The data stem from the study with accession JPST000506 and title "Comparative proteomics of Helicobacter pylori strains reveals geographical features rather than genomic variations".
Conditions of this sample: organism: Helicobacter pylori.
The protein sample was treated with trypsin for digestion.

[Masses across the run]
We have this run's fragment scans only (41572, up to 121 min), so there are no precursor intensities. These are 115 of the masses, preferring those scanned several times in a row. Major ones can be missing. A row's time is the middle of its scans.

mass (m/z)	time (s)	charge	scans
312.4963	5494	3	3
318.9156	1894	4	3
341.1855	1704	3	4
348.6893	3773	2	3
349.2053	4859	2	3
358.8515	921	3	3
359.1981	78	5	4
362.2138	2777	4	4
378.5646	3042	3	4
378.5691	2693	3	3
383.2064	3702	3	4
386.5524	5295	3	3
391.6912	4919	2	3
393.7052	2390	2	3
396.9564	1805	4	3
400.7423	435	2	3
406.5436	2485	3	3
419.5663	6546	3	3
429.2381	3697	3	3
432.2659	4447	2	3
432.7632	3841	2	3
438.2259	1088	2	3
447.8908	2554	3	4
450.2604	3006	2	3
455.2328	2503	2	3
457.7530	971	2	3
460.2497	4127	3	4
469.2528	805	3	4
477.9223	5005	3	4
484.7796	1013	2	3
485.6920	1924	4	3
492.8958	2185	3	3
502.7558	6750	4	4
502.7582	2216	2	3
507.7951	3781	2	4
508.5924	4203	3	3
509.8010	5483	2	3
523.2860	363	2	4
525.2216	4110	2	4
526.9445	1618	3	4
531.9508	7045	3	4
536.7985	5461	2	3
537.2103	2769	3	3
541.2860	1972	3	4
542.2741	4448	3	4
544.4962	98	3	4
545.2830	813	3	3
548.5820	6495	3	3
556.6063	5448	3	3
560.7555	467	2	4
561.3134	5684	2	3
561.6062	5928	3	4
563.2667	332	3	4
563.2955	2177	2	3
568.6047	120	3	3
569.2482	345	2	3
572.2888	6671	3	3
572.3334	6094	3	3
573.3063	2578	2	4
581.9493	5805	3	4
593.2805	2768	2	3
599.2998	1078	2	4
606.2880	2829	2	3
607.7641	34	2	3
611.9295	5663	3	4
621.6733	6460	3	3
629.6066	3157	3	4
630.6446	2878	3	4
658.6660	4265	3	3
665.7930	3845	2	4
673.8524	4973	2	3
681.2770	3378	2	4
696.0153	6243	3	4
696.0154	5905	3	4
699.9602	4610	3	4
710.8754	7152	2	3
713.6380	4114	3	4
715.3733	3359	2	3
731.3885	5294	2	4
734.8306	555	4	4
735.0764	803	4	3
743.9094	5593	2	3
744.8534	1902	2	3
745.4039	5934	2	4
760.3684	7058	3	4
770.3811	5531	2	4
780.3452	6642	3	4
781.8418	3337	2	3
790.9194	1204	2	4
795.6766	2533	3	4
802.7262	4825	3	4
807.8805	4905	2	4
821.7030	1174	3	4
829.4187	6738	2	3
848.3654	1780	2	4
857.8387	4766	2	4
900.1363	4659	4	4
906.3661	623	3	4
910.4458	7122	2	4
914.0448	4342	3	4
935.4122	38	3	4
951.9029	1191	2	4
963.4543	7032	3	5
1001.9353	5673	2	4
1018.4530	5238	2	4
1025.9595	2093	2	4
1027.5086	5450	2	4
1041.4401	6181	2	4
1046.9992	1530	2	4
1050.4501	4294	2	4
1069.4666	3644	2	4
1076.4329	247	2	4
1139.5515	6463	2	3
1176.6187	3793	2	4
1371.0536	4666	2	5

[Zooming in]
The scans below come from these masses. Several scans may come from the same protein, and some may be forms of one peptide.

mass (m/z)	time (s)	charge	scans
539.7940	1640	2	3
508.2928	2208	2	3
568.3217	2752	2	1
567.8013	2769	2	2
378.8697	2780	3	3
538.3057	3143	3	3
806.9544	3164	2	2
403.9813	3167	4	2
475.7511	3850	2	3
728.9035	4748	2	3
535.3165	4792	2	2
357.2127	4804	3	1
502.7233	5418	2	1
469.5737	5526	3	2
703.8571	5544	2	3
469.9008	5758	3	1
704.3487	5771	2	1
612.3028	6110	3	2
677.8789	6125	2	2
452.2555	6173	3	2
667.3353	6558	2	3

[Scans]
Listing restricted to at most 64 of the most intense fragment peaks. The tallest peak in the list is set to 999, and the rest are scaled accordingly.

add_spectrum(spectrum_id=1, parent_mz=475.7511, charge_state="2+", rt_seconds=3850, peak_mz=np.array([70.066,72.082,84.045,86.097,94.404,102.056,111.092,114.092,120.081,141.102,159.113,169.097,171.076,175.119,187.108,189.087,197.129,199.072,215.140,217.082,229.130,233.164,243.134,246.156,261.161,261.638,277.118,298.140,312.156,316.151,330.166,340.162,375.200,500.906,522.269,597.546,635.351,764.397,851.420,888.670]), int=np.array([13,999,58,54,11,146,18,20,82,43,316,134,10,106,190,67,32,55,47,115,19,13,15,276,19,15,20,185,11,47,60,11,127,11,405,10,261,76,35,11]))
Top candidate: VSELFEAR
Chance of being right: 99%
From: Bifunctional DNA-directed RNA polymerase subunit beta-beta' (rpoBC, O25806)
Assigned peaks: 72.08 [Imm-V], 84.05 [Imm-E-H2O], 86.10 [Imm-L/I], 102.06 [Imm-E], 120.08 [Imm-F], 159.11 [a2], 169.10 [b2-H2O], 175.12 [y1], 187.11 [b2], 189.09 [int SE-CO], 199.07 [int SE-H2O], 215.14 [int EL-CO], 217.08 [int SE], 229.13 [y2-NH3], 233.16 [int LF-CO], 243.13 [int EL], 246.16 [y2], 261.16 [int LF], 261.64 [y4²⁺], 277.12 [int FE], 298.14 [b3-H2O], 312.16 [int SEL-H2O], 316.15 [b3], 330.17 [int SEL], 375.20 [y3], 522.27 [y4], 635.35 [y5], 764.40 [y6], 851.42 [y7]

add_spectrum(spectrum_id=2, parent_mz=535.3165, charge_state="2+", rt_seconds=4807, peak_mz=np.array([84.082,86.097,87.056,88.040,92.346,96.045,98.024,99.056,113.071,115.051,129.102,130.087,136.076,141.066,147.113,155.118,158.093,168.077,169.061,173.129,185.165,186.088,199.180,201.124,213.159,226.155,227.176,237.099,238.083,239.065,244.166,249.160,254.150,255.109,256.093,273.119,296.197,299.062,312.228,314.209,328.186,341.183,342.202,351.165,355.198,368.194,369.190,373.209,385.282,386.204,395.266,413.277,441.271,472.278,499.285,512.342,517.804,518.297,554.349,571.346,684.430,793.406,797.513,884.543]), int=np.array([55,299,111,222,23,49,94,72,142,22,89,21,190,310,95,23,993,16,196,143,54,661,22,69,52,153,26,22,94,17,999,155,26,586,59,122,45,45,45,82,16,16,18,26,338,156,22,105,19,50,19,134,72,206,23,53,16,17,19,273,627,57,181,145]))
Top candidate: NASILVVEPK
Chance of being right: 99%
From: Bifunctional DNA-directed RNA polymerase subunit beta-beta' (rpoBC, O25806)
Assigned peaks: 84.08 [Imm-K-NH3], 86.10 [Imm-L/I], 87.06 [a1], 129.10 [y1-H2O], 130.09 [y1-NH3], 147.11 [y1], 158.09 [a2], 168.08 [b2-H2O], 169.06 [b2-NH3], 173.13 [int SI-CO], 185.17 [int LV-CO], 186.09 [b2], 199.18 [int IL-CO], 201.12 [int SI], 213.16 [int LV], 226.16 [y2-H2O], 227.18 [int IL], 244.17 [y2], 255.11 [b3-H2O], 256.09 [b3-NH3], 273.12 [b3], 296.20 [int SIL-H2O], 312.23 [int LVV], 314.21 [int SIL], 328.19 [int VVE], 355.20 [y3-H2O], 368.19 [b4-H2O], 373.21 [y3], 386.20 [b4], 413.28 [int SILV], 441.27 [int LVVE], 472.28 [y4], 499.29 [b5], 571.35 [y5], 684.43 [y6], 797.51 [y7], 884.54 [y8]

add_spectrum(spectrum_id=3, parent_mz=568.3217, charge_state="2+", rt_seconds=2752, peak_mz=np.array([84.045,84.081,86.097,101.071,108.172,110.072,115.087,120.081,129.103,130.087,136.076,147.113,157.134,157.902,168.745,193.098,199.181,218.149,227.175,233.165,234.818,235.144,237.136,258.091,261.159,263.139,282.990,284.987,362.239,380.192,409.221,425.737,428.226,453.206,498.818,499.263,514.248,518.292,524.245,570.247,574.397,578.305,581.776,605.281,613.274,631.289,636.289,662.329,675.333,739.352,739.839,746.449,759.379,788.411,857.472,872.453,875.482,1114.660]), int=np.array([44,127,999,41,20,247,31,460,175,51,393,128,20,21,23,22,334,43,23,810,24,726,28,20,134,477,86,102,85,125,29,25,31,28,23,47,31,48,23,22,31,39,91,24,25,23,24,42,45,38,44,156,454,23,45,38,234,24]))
Top candidate: FIEGDLVSKK
Chance of being right: 99%
From: Bifunctional DNA-directed RNA polymerase subunit beta-beta' (rpoBC, O25806)
Assigned peaks: 84.05 [Imm-E-H2O], 84.08 [Imm-K-NH3], 86.10 [Imm-L/I], 120.08 [Imm-F], 129.10 [y1-H2O], 130.09 [y1-NH3], 147.11 [y1], 233.17 [a2], 261.16 [b2], 362.24 [y3], 574.40 [y5], 675.33 [b6], 857.47 [y8-H2O], 875.48 [y8]
Likely also present: VYLPYASGHK (2+), giving 263.14 [b2], 428.23 [y4], 499.26 [y5], 662.33 [y6], 759.38 [y7]

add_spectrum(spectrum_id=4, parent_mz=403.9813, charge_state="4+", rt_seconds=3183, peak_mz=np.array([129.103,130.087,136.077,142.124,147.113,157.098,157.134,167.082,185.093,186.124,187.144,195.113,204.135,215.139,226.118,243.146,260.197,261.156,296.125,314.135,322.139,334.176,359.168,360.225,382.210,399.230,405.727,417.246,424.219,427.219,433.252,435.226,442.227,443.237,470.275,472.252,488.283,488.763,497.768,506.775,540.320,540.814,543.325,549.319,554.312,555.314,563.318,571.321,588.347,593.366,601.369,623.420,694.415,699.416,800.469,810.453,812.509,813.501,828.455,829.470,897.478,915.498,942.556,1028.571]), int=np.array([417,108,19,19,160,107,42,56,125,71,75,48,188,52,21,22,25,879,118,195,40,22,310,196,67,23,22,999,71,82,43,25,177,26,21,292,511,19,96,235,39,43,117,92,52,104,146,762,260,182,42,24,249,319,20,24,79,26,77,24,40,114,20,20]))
Top candidate: RSDIVKPSELAGVGGK
Chance of being right: 99%
From: Bifunctional DNA-directed RNA polymerase subunit beta-beta' (rpoBC, O25806)
Assigned peaks: 129.10 [y1-H2O], 130.09 [y1-NH3], 147.11 [y1], 157.10 [int GV], 167.08 [int PS-H2O], 185.09 [int PS], 186.12 [y2-H2O], 204.14 [y2], 243.15 [y3-H2O], 261.16 [y3], 296.13 [int PSE-H2O], 314.14 [int PSE], 359.17 [b3], 360.23 [y4], 417.25 [y5], 427.22 [int PSEL], 433.25 [b8-H2O²⁺], 442.23 [int KPSE], 472.25 [b4], 488.28 [y6], 497.77 [b9-H2O²⁺], 506.78 [b9²⁺], 543.33 [a5], 554.31 [b10-H2O²⁺], 563.32 [b10²⁺], 571.32 [b5], 601.37 [y7], 699.42 [b6]

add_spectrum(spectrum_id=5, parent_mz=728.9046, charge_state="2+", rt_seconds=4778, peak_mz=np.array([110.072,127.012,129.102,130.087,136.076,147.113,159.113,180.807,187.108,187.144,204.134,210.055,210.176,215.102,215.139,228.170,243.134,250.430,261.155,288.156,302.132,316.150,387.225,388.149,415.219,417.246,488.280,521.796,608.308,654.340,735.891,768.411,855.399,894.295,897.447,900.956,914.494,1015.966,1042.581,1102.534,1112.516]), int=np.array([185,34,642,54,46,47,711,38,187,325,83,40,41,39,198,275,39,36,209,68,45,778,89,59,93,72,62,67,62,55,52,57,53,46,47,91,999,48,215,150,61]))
Against scan 4, this peptide measures about 156.10 Da lighter. Recurring here: scan 4's y1, y2, y3, y5 and y6. Moved by the same mass: that scan's b4 to 316.15 (b3 here), b5 to 415.22 (b4 here).
Top candidate: SDIVKPSELAGVGGK
Chance of being right: 99%
From: Bifunctional DNA-directed RNA polymerase subunit beta-beta' (rpoBC, O25806)
Assigned peaks: 129.10 [y1-H2O], 130.09 [y1-NH3], 147.11 [y1], 187.11 [y2-NH3], 204.13 [y2], 215.14 [int EL-CO], 228.17 [int VK], 243.13 [int EL], 261.16 [y3], 288.16 [a3], 316.15 [b3], 387.23 [a4], 415.22 [b4], 417.25 [y5], 488.28 [y6], 521.80 [y11²⁺], 914.49 [y10], 1042.58 [y11]

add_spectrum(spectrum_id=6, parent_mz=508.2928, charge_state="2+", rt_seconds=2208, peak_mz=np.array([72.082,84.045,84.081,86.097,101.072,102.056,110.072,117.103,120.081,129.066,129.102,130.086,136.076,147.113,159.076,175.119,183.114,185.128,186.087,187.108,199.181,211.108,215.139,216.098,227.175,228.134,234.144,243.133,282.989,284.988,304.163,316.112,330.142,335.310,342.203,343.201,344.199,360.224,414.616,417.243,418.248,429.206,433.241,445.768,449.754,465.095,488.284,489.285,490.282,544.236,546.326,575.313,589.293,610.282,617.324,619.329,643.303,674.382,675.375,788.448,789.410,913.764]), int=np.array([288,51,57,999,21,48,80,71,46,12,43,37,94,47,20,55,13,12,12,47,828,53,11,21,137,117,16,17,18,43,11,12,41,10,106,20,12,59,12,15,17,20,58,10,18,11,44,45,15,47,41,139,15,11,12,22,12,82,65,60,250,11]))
Top candidate: LIDVSQNVK
Chance of being right: 99%
From: Bifunctional DNA-directed RNA polymerase subunit beta-beta' (rpoBC, O25806)
Assigned peaks: 72.08 [Imm-V], 84.05 [Imm-Q-NH3], 84.08 [Imm-K-NH3], 86.10 [Imm-L/I], 101.07 [Imm-Q], 129.10 [y1-H2O], 130.09 [y1-NH3], 147.11 [y1], 187.11 [int VS], 199.18 [a2], 216.10 [int SQ], 227.18 [b2], 330.14 [int SQN], 342.20 [b3], 343.20 [y3-NH3], 360.22 [y3], 429.21 [int VSQN], 488.28 [y4], 575.31 [y5], 674.38 [y6], 789.41 [y7]

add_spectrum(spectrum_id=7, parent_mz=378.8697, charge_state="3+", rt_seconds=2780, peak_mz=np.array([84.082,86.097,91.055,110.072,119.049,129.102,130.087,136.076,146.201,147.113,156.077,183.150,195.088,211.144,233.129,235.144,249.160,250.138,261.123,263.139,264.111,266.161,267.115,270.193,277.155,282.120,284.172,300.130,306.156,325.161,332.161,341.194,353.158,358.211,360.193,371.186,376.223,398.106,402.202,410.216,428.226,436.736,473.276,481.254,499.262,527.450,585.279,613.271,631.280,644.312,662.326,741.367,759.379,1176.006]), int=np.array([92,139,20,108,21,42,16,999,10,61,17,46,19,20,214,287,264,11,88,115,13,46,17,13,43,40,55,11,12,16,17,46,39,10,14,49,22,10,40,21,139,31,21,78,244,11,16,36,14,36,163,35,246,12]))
Top candidate: VYLPYASGHK
Chance of being right: 99%
From: Bifunctional DNA-directed RNA polymerase subunit beta-beta' (rpoBC, O25806)
Assigned peaks: 84.08 [Imm-K-NH3], 86.10 [Imm-L/I], 110.07 [Imm-H], 129.10 [y1-H2O], 130.09 [y1-NH3], 136.08 [Imm-Y], 147.11 [y1], 183.15 [int LP-CO], 195.09 [int GH], 211.14 [int LP], 233.13 [int PY-CO], 235.14 [a2], 249.16 [int YL-CO], 250.14 [y5²⁺], 261.12 [int PY], 263.14 [b2], 264.11 [int SGH-H2O], 266.16 [y2-H2O], 277.16 [int YL], 282.12 [int SGH], 284.17 [y2], 332.16 [int PYA], 341.19 [y3], 353.16 [int ASGH], 358.21 [b3-H2O], 371.19 [y7-H2O²⁺], 376.22 [b3], 410.22 [y4-H2O], 428.23 [y4], 436.74 [y8²⁺], 473.28 [b4], 481.25 [y5-H2O], 499.26 [y5], 613.27 [int PYASGH], 644.31 [y6-H2O], 662.33 [y6], 741.37 [y7-H2O], 759.38 [y7]

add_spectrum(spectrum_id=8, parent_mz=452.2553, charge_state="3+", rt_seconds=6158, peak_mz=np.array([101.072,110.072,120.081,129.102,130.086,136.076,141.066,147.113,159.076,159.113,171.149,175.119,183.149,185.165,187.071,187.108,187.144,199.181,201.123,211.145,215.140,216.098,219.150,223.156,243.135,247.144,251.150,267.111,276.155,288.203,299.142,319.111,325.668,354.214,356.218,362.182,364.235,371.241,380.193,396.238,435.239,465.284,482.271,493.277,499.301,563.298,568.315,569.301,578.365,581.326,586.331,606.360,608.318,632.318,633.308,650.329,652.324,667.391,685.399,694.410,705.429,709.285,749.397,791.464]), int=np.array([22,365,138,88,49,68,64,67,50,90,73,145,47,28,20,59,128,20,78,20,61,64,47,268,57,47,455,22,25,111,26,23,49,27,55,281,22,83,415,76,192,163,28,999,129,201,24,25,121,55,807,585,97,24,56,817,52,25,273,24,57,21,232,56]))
Top candidate: HIEIIVSQM[+15.9949]LR
Chance of being right: 99%
From: Bifunctional DNA-directed RNA polymerase subunit beta-beta' (rpoBC, O25806)
Assigned peaks: 101.07 [Imm-Q], 110.07 [Imm-H], 159.11 [int VS-CO], 175.12 [y1], 187.11 [int VS], 215.14 [int IE-CO], 216.10 [int SQ], 223.16 [a2], 243.14 [int IE], 247.14 [b4²⁺], 251.15 [b2], 288.20 [y2], 325.67 [y5²⁺], 356.22 [int IEI], 362.18 [b3-H2O], 371.24 [y3-CH4SO], 380.19 [b3], 435.24 [y3], 465.28 [a4], 493.28 [b4], 499.30 [y4-CH4SO], 563.30 [y4], 578.37 [a5], 586.33 [y5-CH4SO], 606.36 [b5], 632.32 [y5-H2O], 633.31 [y5-NH3], 650.33 [y5], 685.40 [y6-CH4SO], 705.43 [b6], 749.40 [y6]

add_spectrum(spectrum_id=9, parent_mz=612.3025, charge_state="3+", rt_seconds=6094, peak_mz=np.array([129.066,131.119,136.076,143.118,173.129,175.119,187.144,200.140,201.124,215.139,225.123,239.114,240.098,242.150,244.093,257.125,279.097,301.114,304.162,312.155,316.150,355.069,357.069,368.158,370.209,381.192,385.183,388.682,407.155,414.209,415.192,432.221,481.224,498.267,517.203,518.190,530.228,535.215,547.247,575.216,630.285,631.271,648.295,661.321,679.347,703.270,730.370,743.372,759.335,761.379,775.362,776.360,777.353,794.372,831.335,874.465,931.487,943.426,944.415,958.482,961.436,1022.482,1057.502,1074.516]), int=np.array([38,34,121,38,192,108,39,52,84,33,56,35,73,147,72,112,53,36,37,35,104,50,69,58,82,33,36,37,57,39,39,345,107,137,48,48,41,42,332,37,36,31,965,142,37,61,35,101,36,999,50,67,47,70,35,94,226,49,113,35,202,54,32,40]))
Top candidate: IQQQYDQGLLTDQER
Chance of being right: 99%
From: Bifunctional DNA-directed RNA polymerase subunit beta-beta' (rpoBC, O25806)
Assigned peaks: 136.08 [Imm-Y], 175.12 [y1], 187.14 [int LT-CO], 215.14 [int LT], 225.12 [b2-NH3], 242.15 [b2], 244.09 [int DQ], 257.13 [int QQ], 279.10 [int YD], 301.11 [int DQG], 304.16 [y2], 370.21 [b3], 381.19 [y6²⁺], 385.18 [int QQQ], 407.16 [int QYD], 414.21 [y3-H2O], 415.19 [y3-NH3], 432.22 [y3], 498.27 [b4], 535.22 [int QQYD], 547.25 [y4], 630.29 [y5-H2O], 631.27 [y5-NH3], 648.30 [y5], 743.37 [y6-H2O], 759.34 [b6-NH3], 761.38 [y6], 776.36 [b6], 874.47 [y7], 931.49 [y8], 943.43 [b8-H2O], 944.42 [b8-NH3], 961.44 [b8], 1057.50 [b9-NH3], 1074.52 [b9]

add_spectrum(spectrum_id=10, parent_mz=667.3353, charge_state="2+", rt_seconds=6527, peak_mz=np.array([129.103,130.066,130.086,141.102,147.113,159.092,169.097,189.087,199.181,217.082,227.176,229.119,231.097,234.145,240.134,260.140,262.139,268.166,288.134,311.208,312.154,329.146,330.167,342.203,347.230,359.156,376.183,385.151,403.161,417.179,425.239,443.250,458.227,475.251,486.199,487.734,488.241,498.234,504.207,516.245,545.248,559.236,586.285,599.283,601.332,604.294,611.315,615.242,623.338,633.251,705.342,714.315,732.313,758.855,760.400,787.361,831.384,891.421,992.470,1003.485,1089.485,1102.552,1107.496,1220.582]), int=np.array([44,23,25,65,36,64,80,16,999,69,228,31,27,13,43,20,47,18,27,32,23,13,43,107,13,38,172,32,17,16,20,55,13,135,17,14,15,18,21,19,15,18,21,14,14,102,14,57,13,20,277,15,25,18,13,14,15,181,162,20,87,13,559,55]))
Top candidate: IIDTWTEVNDK
Chance of being right: 99%
From: Bifunctional DNA-directed RNA polymerase subunit beta-beta' (rpoBC, O25806)
Assigned peaks: 129.10 [y1-H2O], 130.09 [y1-NH3], 147.11 [y1], 159.09 [Imm-W], 189.09 [int DT-CO], 199.18 [a2], 217.08 [int DT], 227.18 [b2], 229.12 [int ID], 231.10 [int TE], 260.14 [int TW-CO], 262.14 [y2], 288.13 [int TW], 312.15 [int IDT-H2O], 329.15 [int VND], 330.17 [int IDT], 342.20 [b3], 359.16 [y3-NH3], 376.18 [y3], 385.15 [int DTW-H2O], 403.16 [int DTW], 417.18 [int WTE], 425.24 [b4-H2O], 443.25 [b4], 458.23 [y4-NH3], 475.25 [y4], 487.73 [y8-H2O²⁺], 504.21 [int DTWT], 516.25 [int IDTW], 545.25 [y9-H2O²⁺], 586.29 [y5-H2O], 604.29 [y5], 611.32 [b5-H2O], 705.34 [y6], 891.42 [y7], 992.47 [y8], 1089.49 [y9-H2O], 1107.50 [y9], 1220.58 [y10]

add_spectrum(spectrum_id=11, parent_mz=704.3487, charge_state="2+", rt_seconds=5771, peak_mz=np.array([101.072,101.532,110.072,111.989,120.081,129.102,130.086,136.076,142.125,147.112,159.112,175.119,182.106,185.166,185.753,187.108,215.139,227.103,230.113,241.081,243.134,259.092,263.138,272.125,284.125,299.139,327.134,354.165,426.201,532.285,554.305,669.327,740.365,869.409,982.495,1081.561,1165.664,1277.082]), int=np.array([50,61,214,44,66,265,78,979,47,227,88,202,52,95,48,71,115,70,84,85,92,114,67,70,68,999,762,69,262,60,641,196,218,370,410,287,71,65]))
Top candidate: YYVLEAN[+0.9840]HLER
Chance of being right: 99%
From: Bifunctional DNA-directed RNA polymerase subunit beta-beta' (rpoBC, O25806)
Assigned peaks: 110.07 [Imm-H], 136.08 [Imm-Y], 175.12 [y1], 215.14 [int LE-CO], 243.13 [int LE], 263.14 [int YV], 299.14 [a2], 327.13 [b2], 426.20 [b3], 532.29 [y9-H2O²⁺], 554.31 [y4], 669.33 [y5], 740.37 [y6], 869.41 [y7], 982.50 [y8], 1081.56 [y9]

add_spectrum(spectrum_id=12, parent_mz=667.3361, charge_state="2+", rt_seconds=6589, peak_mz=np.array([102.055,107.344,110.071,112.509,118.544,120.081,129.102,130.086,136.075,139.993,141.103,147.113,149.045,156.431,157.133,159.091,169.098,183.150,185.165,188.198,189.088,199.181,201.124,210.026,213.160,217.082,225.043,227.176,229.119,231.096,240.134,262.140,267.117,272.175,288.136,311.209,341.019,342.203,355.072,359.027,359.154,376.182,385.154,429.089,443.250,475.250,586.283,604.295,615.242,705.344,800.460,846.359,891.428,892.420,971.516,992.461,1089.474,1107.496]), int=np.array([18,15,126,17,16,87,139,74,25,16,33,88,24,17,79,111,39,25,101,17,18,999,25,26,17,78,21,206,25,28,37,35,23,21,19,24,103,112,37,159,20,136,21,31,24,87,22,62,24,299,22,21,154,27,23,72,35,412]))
Same precursor as scan 10. Shared peaks include that scan's y2, y3, y4, y5, y6, y7, y8 and y9.
Top candidate: IIDTWTEVNDK
Chance of being right: 99%
From: Bifunctional DNA-directed RNA polymerase subunit beta-beta' (rpoBC, O25806)
Assigned peaks: 102.06 [Imm-E], 129.10 [y1-H2O], 130.09 [y1-NH3], 147.11 [y1], 159.09 [Imm-W], 189.09 [int DT-CO], 199.18 [a2], 201.12 [int ID-CO], 217.08 [int DT], 227.18 [b2], 229.12 [int ID], 231.10 [int TE], 262.14 [y2], 288.14 [int TW], 342.20 [b3], 359.15 [y3-NH3], 376.18 [y3], 443.25 [b4], 475.25 [y4], 586.28 [y5-H2O], 604.30 [y5], 705.34 [y6], 891.43 [y7], 992.46 [y8], 1089.47 [y9-H2O], 1107.50 [y9]

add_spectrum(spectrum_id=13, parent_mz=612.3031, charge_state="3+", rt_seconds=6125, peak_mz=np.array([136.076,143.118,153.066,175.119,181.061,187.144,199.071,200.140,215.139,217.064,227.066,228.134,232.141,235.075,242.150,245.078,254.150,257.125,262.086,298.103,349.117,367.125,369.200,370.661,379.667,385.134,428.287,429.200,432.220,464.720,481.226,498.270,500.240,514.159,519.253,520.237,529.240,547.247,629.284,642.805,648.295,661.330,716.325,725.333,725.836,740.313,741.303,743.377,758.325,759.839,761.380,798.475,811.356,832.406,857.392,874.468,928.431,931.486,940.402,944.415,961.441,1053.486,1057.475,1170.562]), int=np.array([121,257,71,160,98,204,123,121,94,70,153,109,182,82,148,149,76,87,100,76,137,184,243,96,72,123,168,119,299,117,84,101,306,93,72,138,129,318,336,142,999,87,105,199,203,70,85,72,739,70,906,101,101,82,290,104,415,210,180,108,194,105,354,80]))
Same precursor as scan 9. Recurring here: that scan's b8, y1, y3, y4, y5, y6, y7 and y8.
Top candidate: IQQQYDQGLLTDQER
Chance of being right: 99%
From: Bifunctional DNA-directed RNA polymerase subunit beta-beta' (rpoBC, O25806)
Assigned peaks: 136.08 [Imm-Y], 175.12 [y1], 242.15 [b2], 432.22 [y3], 498.27 [b4], 529.24 [y4-H2O], 547.25 [y4], 648.30 [y5], 661.33 [b5], 743.38 [y6-H2O], 761.38 [y6], 874.47 [y7], 931.49 [y8], 944.42 [b8-NH3], 961.44 [b8]
Likely also present: EDASM[+15.9949]NLEAVEEMHGR (3+), giving 232.14 [y2], 245.08 [b2], 369.20 [y3], 500.24 [y4], 629.28 [y5], 758.33 [y6], 857.39 [y7], 928.43 [y8], 1057.48 [y9], 1170.56 [y10]

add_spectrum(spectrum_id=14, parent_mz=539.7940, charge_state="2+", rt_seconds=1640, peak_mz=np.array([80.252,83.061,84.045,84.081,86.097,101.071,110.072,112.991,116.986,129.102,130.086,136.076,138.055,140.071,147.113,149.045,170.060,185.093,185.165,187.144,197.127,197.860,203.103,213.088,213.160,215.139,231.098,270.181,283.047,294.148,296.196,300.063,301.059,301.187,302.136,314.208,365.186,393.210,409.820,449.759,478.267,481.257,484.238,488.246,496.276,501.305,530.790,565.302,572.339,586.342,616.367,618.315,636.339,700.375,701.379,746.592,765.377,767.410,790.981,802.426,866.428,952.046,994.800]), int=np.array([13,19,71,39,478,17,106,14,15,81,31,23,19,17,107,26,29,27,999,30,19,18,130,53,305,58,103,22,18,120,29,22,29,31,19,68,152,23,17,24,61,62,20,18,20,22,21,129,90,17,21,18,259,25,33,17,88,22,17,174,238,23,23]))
Top candidate: VLTEASIAM[+15.9949]K
Chance of being right: 99%
From: Bifunctional DNA-directed RNA polymerase subunit beta-beta' (rpoBC, O25806)
Assigned peaks: 84.05 [Imm-E-H2O], 84.08 [Imm-K-NH3], 86.10 [Imm-L/I], 129.10 [y1-H2O], 130.09 [y1-NH3], 147.11 [y1], 185.17 [a2], 187.14 [int LT-CO], 197.13 [int LT-H2O], 203.10 [int TE-CO], 213.09 [int TE-H2O], 213.16 [b2], 215.14 [int LT], 231.10 [int TE], 294.15 [y2], 296.20 [b3-H2O], 301.19 [y3-CH4SO], 302.14 [int TEA], 314.21 [b3], 365.19 [y3], 478.27 [y4], 481.26 [y9-H2O²⁺], 496.28 [b5-H2O], 501.31 [y5-CH4SO], 530.79 [prec-H2O²⁺], 565.30 [y5], 572.34 [y6-CH4SO], 636.34 [y6], 701.38 [y7-CH4SO], 765.38 [y7], 802.43 [y8-CH4SO], 866.43 [y8]

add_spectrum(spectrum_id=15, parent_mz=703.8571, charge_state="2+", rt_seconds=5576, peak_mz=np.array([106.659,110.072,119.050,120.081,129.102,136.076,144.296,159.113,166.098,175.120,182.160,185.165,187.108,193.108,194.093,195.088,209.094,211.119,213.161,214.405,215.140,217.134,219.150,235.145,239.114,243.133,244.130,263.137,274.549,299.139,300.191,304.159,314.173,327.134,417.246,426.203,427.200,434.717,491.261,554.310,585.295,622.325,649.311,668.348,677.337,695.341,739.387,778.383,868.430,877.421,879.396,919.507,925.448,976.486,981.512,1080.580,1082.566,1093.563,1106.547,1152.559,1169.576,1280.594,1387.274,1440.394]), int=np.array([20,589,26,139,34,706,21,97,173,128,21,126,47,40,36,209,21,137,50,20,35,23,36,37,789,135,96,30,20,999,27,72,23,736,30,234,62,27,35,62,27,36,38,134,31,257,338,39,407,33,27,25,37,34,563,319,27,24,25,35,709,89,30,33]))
Against scan 11, the neutral mass is about 0.98 Da lighter. Shared peaks include scan 11's b2, b3, y1 and y4. Moved by the same mass: that scan's y5 to 668.35, y6 to 739.39, y7 to 868.43, y8 to 981.51, y9 to 1080.58.
Top candidate: YYVLEANHLER
Chance of being right: 99%
From: Bifunctional DNA-directed RNA polymerase subunit beta-beta' (rpoBC, O25806)
Assigned peaks: 110.07 [Imm-H], 136.08 [Imm-Y], 175.12 [y1], 185.17 [int VL-CO], 213.16 [int VL], 215.14 [int LE-CO], 235.15 [int YV-CO], 243.13 [int LE], 263.14 [int YV], 299.14 [a2], 304.16 [y2], 314.17 [int LEA], 327.13 [b2], 417.25 [y3], 426.20 [b3], 434.72 [y7²⁺], 491.26 [y8²⁺], 554.31 [y4], 622.33 [y10²⁺], 668.35 [y5], 695.34 [prec-NH3²⁺], 739.39 [y6], 868.43 [y7], 981.51 [y8], 1080.58 [y9]

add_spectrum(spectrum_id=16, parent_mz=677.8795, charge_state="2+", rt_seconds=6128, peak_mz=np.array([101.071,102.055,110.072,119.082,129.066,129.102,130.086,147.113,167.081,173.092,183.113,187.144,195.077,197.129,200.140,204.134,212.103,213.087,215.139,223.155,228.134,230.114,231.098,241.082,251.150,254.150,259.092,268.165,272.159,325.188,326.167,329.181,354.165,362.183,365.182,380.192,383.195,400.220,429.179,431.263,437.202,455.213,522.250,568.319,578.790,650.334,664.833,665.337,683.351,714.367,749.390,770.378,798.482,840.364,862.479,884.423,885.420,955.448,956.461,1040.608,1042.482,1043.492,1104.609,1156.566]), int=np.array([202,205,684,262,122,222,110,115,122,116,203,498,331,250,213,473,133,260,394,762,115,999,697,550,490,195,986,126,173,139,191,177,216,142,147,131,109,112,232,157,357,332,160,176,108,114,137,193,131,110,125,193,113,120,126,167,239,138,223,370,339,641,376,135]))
Same neutral mass as scan 8, in a different charge state and at about the same time. Recurring here: scan 8's b2, b3, y5 and y6.
Top candidate: HIEIIVSQM[+15.9949]LR
Chance of being right: 99%
From: Bifunctional DNA-directed RNA polymerase subunit beta-beta' (rpoBC, O25806)
Assigned peaks: 101.07 [Imm-Q], 102.06 [Imm-E], 110.07 [Imm-H], 223.16 [a2], 251.15 [b2], 362.18 [b3-H2O], 380.19 [b3], 650.33 [y5], 749.39 [y6], 798.48 [y7-CH4SO], 862.48 [y7], 1040.61 [y9-CH4SO], 1104.61 [y9]
Likely also present: EEITQVATISANSDHNIGK (3+), giving 147.11 [y1], 204.13 [y2], 259.09 [b2], 431.26 [y4], 568.32 [y5], 683.35 [y6], 770.38 [y7], 884.42 [y8]

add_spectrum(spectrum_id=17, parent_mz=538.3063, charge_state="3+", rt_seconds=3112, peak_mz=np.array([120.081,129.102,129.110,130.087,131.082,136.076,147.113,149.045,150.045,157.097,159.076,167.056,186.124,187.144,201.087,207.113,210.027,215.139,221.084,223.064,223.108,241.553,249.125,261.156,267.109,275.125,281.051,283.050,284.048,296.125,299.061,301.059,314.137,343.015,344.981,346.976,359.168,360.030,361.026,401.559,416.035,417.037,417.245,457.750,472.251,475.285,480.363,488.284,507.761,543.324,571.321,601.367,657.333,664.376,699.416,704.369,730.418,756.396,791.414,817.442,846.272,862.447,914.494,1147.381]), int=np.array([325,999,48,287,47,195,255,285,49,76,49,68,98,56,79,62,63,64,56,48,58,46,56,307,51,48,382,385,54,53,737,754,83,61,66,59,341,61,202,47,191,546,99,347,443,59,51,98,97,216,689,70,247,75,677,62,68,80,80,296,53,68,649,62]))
The same neutral mass as scan 4, in a different charge state. Shared peaks include scan 4's b4, b5, b6, y1, y3, y5, y6 and y7.
Top candidate: RSDIVKPSELAGVGGK
Chance of being right: 99%
From: Bifunctional DNA-directed RNA polymerase subunit beta-beta' (rpoBC, O25806)
Assigned peaks: 129.10 [y1-H2O], 130.09 [y1-NH3], 131.08 [y3²⁺], 147.11 [y1], 186.12 [y2-H2O], 261.16 [y3], 296.13 [int PSE-H2O], 314.14 [int PSE], 359.17 [b3], 417.25 [y5], 457.75 [y10²⁺], 472.25 [b4], 488.28 [y6], 543.32 [a5], 571.32 [b5], 601.37 [y7], 699.42 [b6], 817.44 [y9], 914.49 [y10]

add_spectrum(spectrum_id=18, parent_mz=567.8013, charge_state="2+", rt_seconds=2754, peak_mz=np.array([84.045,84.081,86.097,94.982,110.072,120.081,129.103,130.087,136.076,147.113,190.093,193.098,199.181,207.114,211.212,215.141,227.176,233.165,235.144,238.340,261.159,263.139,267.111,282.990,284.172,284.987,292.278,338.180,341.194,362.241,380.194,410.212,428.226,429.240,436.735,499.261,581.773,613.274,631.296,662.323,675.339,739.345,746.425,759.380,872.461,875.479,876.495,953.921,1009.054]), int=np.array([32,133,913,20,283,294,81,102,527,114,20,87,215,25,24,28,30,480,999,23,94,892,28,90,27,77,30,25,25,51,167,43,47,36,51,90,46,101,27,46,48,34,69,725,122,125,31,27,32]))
Same neutral mass as scan 7, in a different charge state and at about the same time. The peaks in common include scan 7's y1, y2, y3, y4, y5, y6, y7 and y8²⁺.
Top candidate: VYLPYASGHK
Chance of being right: 99%
From: Bifunctional DNA-directed RNA polymerase subunit beta-beta' (rpoBC, O25806)
Assigned peaks: 84.08 [Imm-K-NH3], 86.10 [Imm-L/I], 110.07 [Imm-H], 129.10 [y1-H2O], 130.09 [y1-NH3], 136.08 [Imm-Y], 147.11 [y1], 235.14 [a2], 263.14 [b2], 284.17 [y2], 341.19 [y3], 380.19 [y7²⁺], 410.21 [y4-H2O], 428.23 [y4], 436.74 [y8²⁺], 499.26 [y5], 613.27 [int PYASGH], 662.32 [y6], 759.38 [y7], 872.46 [y8]

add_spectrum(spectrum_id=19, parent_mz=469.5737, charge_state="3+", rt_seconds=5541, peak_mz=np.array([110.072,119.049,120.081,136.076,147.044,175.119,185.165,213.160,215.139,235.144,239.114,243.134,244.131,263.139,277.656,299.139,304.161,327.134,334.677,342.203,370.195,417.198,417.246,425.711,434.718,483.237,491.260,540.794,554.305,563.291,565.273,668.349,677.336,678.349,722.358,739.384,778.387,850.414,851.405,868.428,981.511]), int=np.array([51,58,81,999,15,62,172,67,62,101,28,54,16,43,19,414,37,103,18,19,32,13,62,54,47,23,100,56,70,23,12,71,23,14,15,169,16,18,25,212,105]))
The same neutral mass as scan 15, at another charge. Shared peaks include that scan's y3, y4, y5, y6, y7, y7²⁺, y8 and y8²⁺.
Top candidate: YYVLEANHLER
Chance of being right: 99%
From: Bifunctional DNA-directed RNA polymerase subunit beta-beta' (rpoBC, O25806)
Assigned peaks: 110.07 [Imm-H], 136.08 [Imm-Y], 175.12 [y1], 185.17 [int VL-CO], 213.16 [int VL], 215.14 [int LE-CO], 235.14 [int YV-CO], 243.13 [int LE], 263.14 [int YV], 277.66 [y4²⁺], 299.14 [a2], 304.16 [y2], 327.13 [b2], 334.68 [y5²⁺], 342.20 [int VLE], 370.20 [y6²⁺], 417.25 [y3], 425.71 [y7-H2O²⁺], 434.72 [y7²⁺], 491.26 [y8²⁺], 540.79 [y9²⁺], 554.31 [y4], 668.35 [y5], 722.36 [y6-NH3], 739.38 [y6], 850.41 [y7-H2O], 851.41 [y7-NH3], 868.43 [y7], 981.51 [y8]

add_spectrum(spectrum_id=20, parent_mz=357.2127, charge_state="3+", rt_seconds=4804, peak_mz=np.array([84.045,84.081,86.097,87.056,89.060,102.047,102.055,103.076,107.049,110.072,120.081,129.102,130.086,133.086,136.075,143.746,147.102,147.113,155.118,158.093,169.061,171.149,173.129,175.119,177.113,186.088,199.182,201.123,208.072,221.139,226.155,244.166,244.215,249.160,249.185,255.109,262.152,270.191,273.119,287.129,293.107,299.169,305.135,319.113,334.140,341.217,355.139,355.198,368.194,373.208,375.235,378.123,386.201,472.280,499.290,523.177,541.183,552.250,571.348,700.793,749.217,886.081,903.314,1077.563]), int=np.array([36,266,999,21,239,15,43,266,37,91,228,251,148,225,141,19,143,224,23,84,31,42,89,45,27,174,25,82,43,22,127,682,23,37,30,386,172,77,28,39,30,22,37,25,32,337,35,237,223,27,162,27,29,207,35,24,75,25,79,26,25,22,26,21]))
The same neutral mass as scan 2, in a different charge state and at about the same time. The peaks in common include scan 2's b3, b4, b5, y1, y2, y3, y4 and y5.
Top candidate: NASILVVEPK
Chance of being right: 99%
From: Bifunctional DNA-directed RNA polymerase subunit beta-beta' (rpoBC, O25806)
Assigned peaks: 84.05 [Imm-E-H2O], 84.08 [Imm-K-NH3], 86.10 [Imm-L/I], 87.06 [a1], 102.06 [Imm-E], 129.10 [y1-H2O], 130.09 [y1-NH3], 147.11 [y1], 158.09 [a2], 169.06 [b2-NH3], 173.13 [int SI-CO], 186.09 [b2], 201.12 [int SI], 226.16 [y2-H2O], 244.17 [y2], 255.11 [b3-H2O], 273.12 [b3], 355.20 [y3-H2O], 368.19 [b4-H2O], 373.21 [y3], 386.20 [b4], 472.28 [y4], 499.29 [b5], 571.35 [y5]

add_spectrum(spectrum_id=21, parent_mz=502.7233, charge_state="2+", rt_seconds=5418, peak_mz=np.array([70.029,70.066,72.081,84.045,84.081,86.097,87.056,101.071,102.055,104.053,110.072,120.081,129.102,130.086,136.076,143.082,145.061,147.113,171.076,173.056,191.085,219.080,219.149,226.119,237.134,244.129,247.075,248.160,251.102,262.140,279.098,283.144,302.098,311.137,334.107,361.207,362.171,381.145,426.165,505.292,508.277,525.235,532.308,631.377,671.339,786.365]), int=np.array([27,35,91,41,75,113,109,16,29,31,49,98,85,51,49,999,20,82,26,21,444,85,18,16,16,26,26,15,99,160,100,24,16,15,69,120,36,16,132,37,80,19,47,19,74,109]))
Top candidate: SMDYFVDK
Chance of being right: 99%
From: Bifunctional DNA-directed RNA polymerase subunit beta-beta' (rpoBC, O25806)
Assigned peaks: 72.08 [Imm-V], 84.08 [Imm-K-NH3], 104.05 [Imm-M], 120.08 [Imm-F], 129.10 [y1-H2O], 130.09 [y1-NH3], 136.08 [Imm-Y], 147.11 [y1], 191.09 [a2], 219.08 [b2], 244.13 [y2-H2O], 247.08 [int MD], 251.10 [int DY-CO], 262.14 [y2], 279.10 [int DY], 283.14 [int YF-CO], 311.14 [int YF], 334.11 [b3], 361.21 [y3], 362.17 [int FVD], 426.17 [int DYF], 508.28 [y4], 525.24 [int DYFV], 671.34 [y5], 786.37 [y6]

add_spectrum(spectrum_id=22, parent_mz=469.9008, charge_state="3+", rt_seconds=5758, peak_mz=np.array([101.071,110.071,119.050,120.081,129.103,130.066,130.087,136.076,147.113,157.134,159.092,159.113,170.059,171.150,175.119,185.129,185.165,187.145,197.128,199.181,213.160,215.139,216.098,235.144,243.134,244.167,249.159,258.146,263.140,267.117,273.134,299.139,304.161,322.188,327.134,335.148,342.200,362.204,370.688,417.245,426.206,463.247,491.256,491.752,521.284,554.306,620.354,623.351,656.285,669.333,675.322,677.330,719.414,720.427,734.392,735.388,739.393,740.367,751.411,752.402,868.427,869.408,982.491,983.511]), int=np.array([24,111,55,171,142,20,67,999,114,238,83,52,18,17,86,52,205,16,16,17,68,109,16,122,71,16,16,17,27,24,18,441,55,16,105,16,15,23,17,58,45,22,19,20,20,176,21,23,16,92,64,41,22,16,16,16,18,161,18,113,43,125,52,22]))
Same neutral mass as scan 11, in a different charge state and at about the same time. Recurring here: scan 11's b2, b3, y1, y4, y5, y6, y7 and y8.
Top candidate: YYVLEAN[+0.9840]HLER
Chance of being right: 99%
From: Bifunctional DNA-directed RNA polymerase subunit beta-beta' (rpoBC, O25806)
Assigned peaks: 110.07 [Imm-H], 136.08 [Imm-Y], 175.12 [y1], 185.17 [int VL-CO], 213.16 [int VL], 215.14 [int LE-CO], 235.14 [int YV-CO], 243.13 [int LE], 263.14 [int YV], 299.14 [a2], 304.16 [y2], 327.13 [b2], 342.20 [int VLE], 370.69 [y6²⁺], 417.25 [y3], 426.21 [b3], 491.75 [y8²⁺], 521.28 [b4-H2O], 554.31 [y4], 669.33 [y5], 740.37 [y6], 869.41 [y7], 982.49 [y8]

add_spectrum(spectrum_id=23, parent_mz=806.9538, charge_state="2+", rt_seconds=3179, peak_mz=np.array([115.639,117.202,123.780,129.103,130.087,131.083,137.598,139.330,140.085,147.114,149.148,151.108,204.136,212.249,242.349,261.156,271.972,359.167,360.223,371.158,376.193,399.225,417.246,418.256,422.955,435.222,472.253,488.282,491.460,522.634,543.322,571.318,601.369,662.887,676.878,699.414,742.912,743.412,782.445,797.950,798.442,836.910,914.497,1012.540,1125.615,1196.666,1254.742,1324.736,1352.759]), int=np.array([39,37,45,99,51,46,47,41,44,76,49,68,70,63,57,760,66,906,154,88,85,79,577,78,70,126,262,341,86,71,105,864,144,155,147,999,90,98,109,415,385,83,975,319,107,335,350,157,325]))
Same neutral mass as scan 4, at another charge and at about the same time. Recurring here: that scan's b6, y1, y2, y3, y4, y5, y6 and y7.
Top candidate: RSDIVKPSELAGVGGK
Chance of being right: 99%
From: Bifunctional DNA-directed RNA polymerase subunit beta-beta' (rpoBC, O25806)
Assigned peaks: 129.10 [y1-H2O], 130.09 [y1-NH3], 147.11 [y1], 204.14 [y2], 261.16 [y3], 359.17 [b3], 360.22 [y4], 417.25 [y5], 472.25 [b4], 488.28 [y6], 543.32 [a5], 571.32 [b5], 601.37 [y7], 676.88 [b13²⁺], 699.41 [b6], 797.95 [prec-H2O²⁺], 798.44 [prec-NH3²⁺], 914.50 [y10], 1012.54 [b9], 1125.62 [b10], 1196.67 [b11], 1254.74 [y13], 1352.76 [b13]

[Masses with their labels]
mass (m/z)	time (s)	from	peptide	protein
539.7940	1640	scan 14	VLTEASIAM[+15.9949]K	rpoBC
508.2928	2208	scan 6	LIDVSQNVK	rpoBC
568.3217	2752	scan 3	FIEGDLVSKK	rpoBC
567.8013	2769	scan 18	VYLPYASGHK	rpoBC
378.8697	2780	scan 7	VYLPYASGHK	rpoBC
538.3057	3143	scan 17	RSDIVKPSELAGVGGK	rpoBC
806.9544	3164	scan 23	RSDIVKPSELAGVGGK	rpoBC
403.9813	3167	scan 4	RSDIVKPSELAGVGGK	rpoBC
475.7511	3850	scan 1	VSELFEAR	rpoBC
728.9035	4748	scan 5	SDIVKPSELAGVGGK	rpoBC
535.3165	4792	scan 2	NASILVVEPK	rpoBC
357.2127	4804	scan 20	NASILVVEPK	rpoBC
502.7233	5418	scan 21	SMDYFVDK	rpoBC
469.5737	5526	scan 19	YYVLEANHLER	rpoBC
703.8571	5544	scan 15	YYVLEANHLER	rpoBC
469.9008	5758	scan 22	YYVLEAN[+0.9840]HLER	rpoBC
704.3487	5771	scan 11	YYVLEAN[+0.9840]HLER	rpoBC
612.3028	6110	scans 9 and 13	IQQQYDQGLLTDQER	rpoBC
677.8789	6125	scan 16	HIEIIVSQM[+15.9949]LR	rpoBC
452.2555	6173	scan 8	HIEIIVSQM[+15.9949]LR	rpoBC
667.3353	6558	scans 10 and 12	IIDTWTEVNDK	rpoBC

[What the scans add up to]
- Scans 1, 2, 3, 4, 5, 6, 7, 8, 9, 10, 11, 12, 13, 14, 15, 16, 17, 18, 19, 20, 21, 22 and 23: 13 peptides of Bifunctional DNA-directed RNA polymerase subunit beta-beta' (rpoBC, O25806). These scans cover residues 2040-2054, 2058-2068, 2165-2173, 2345-2354, 2389-2404, 2409-2418, 2467-2477, 2650-2657, 2695-2702, 2762-2772, 2784-2793 and 2841-2850 of its 2890 residues.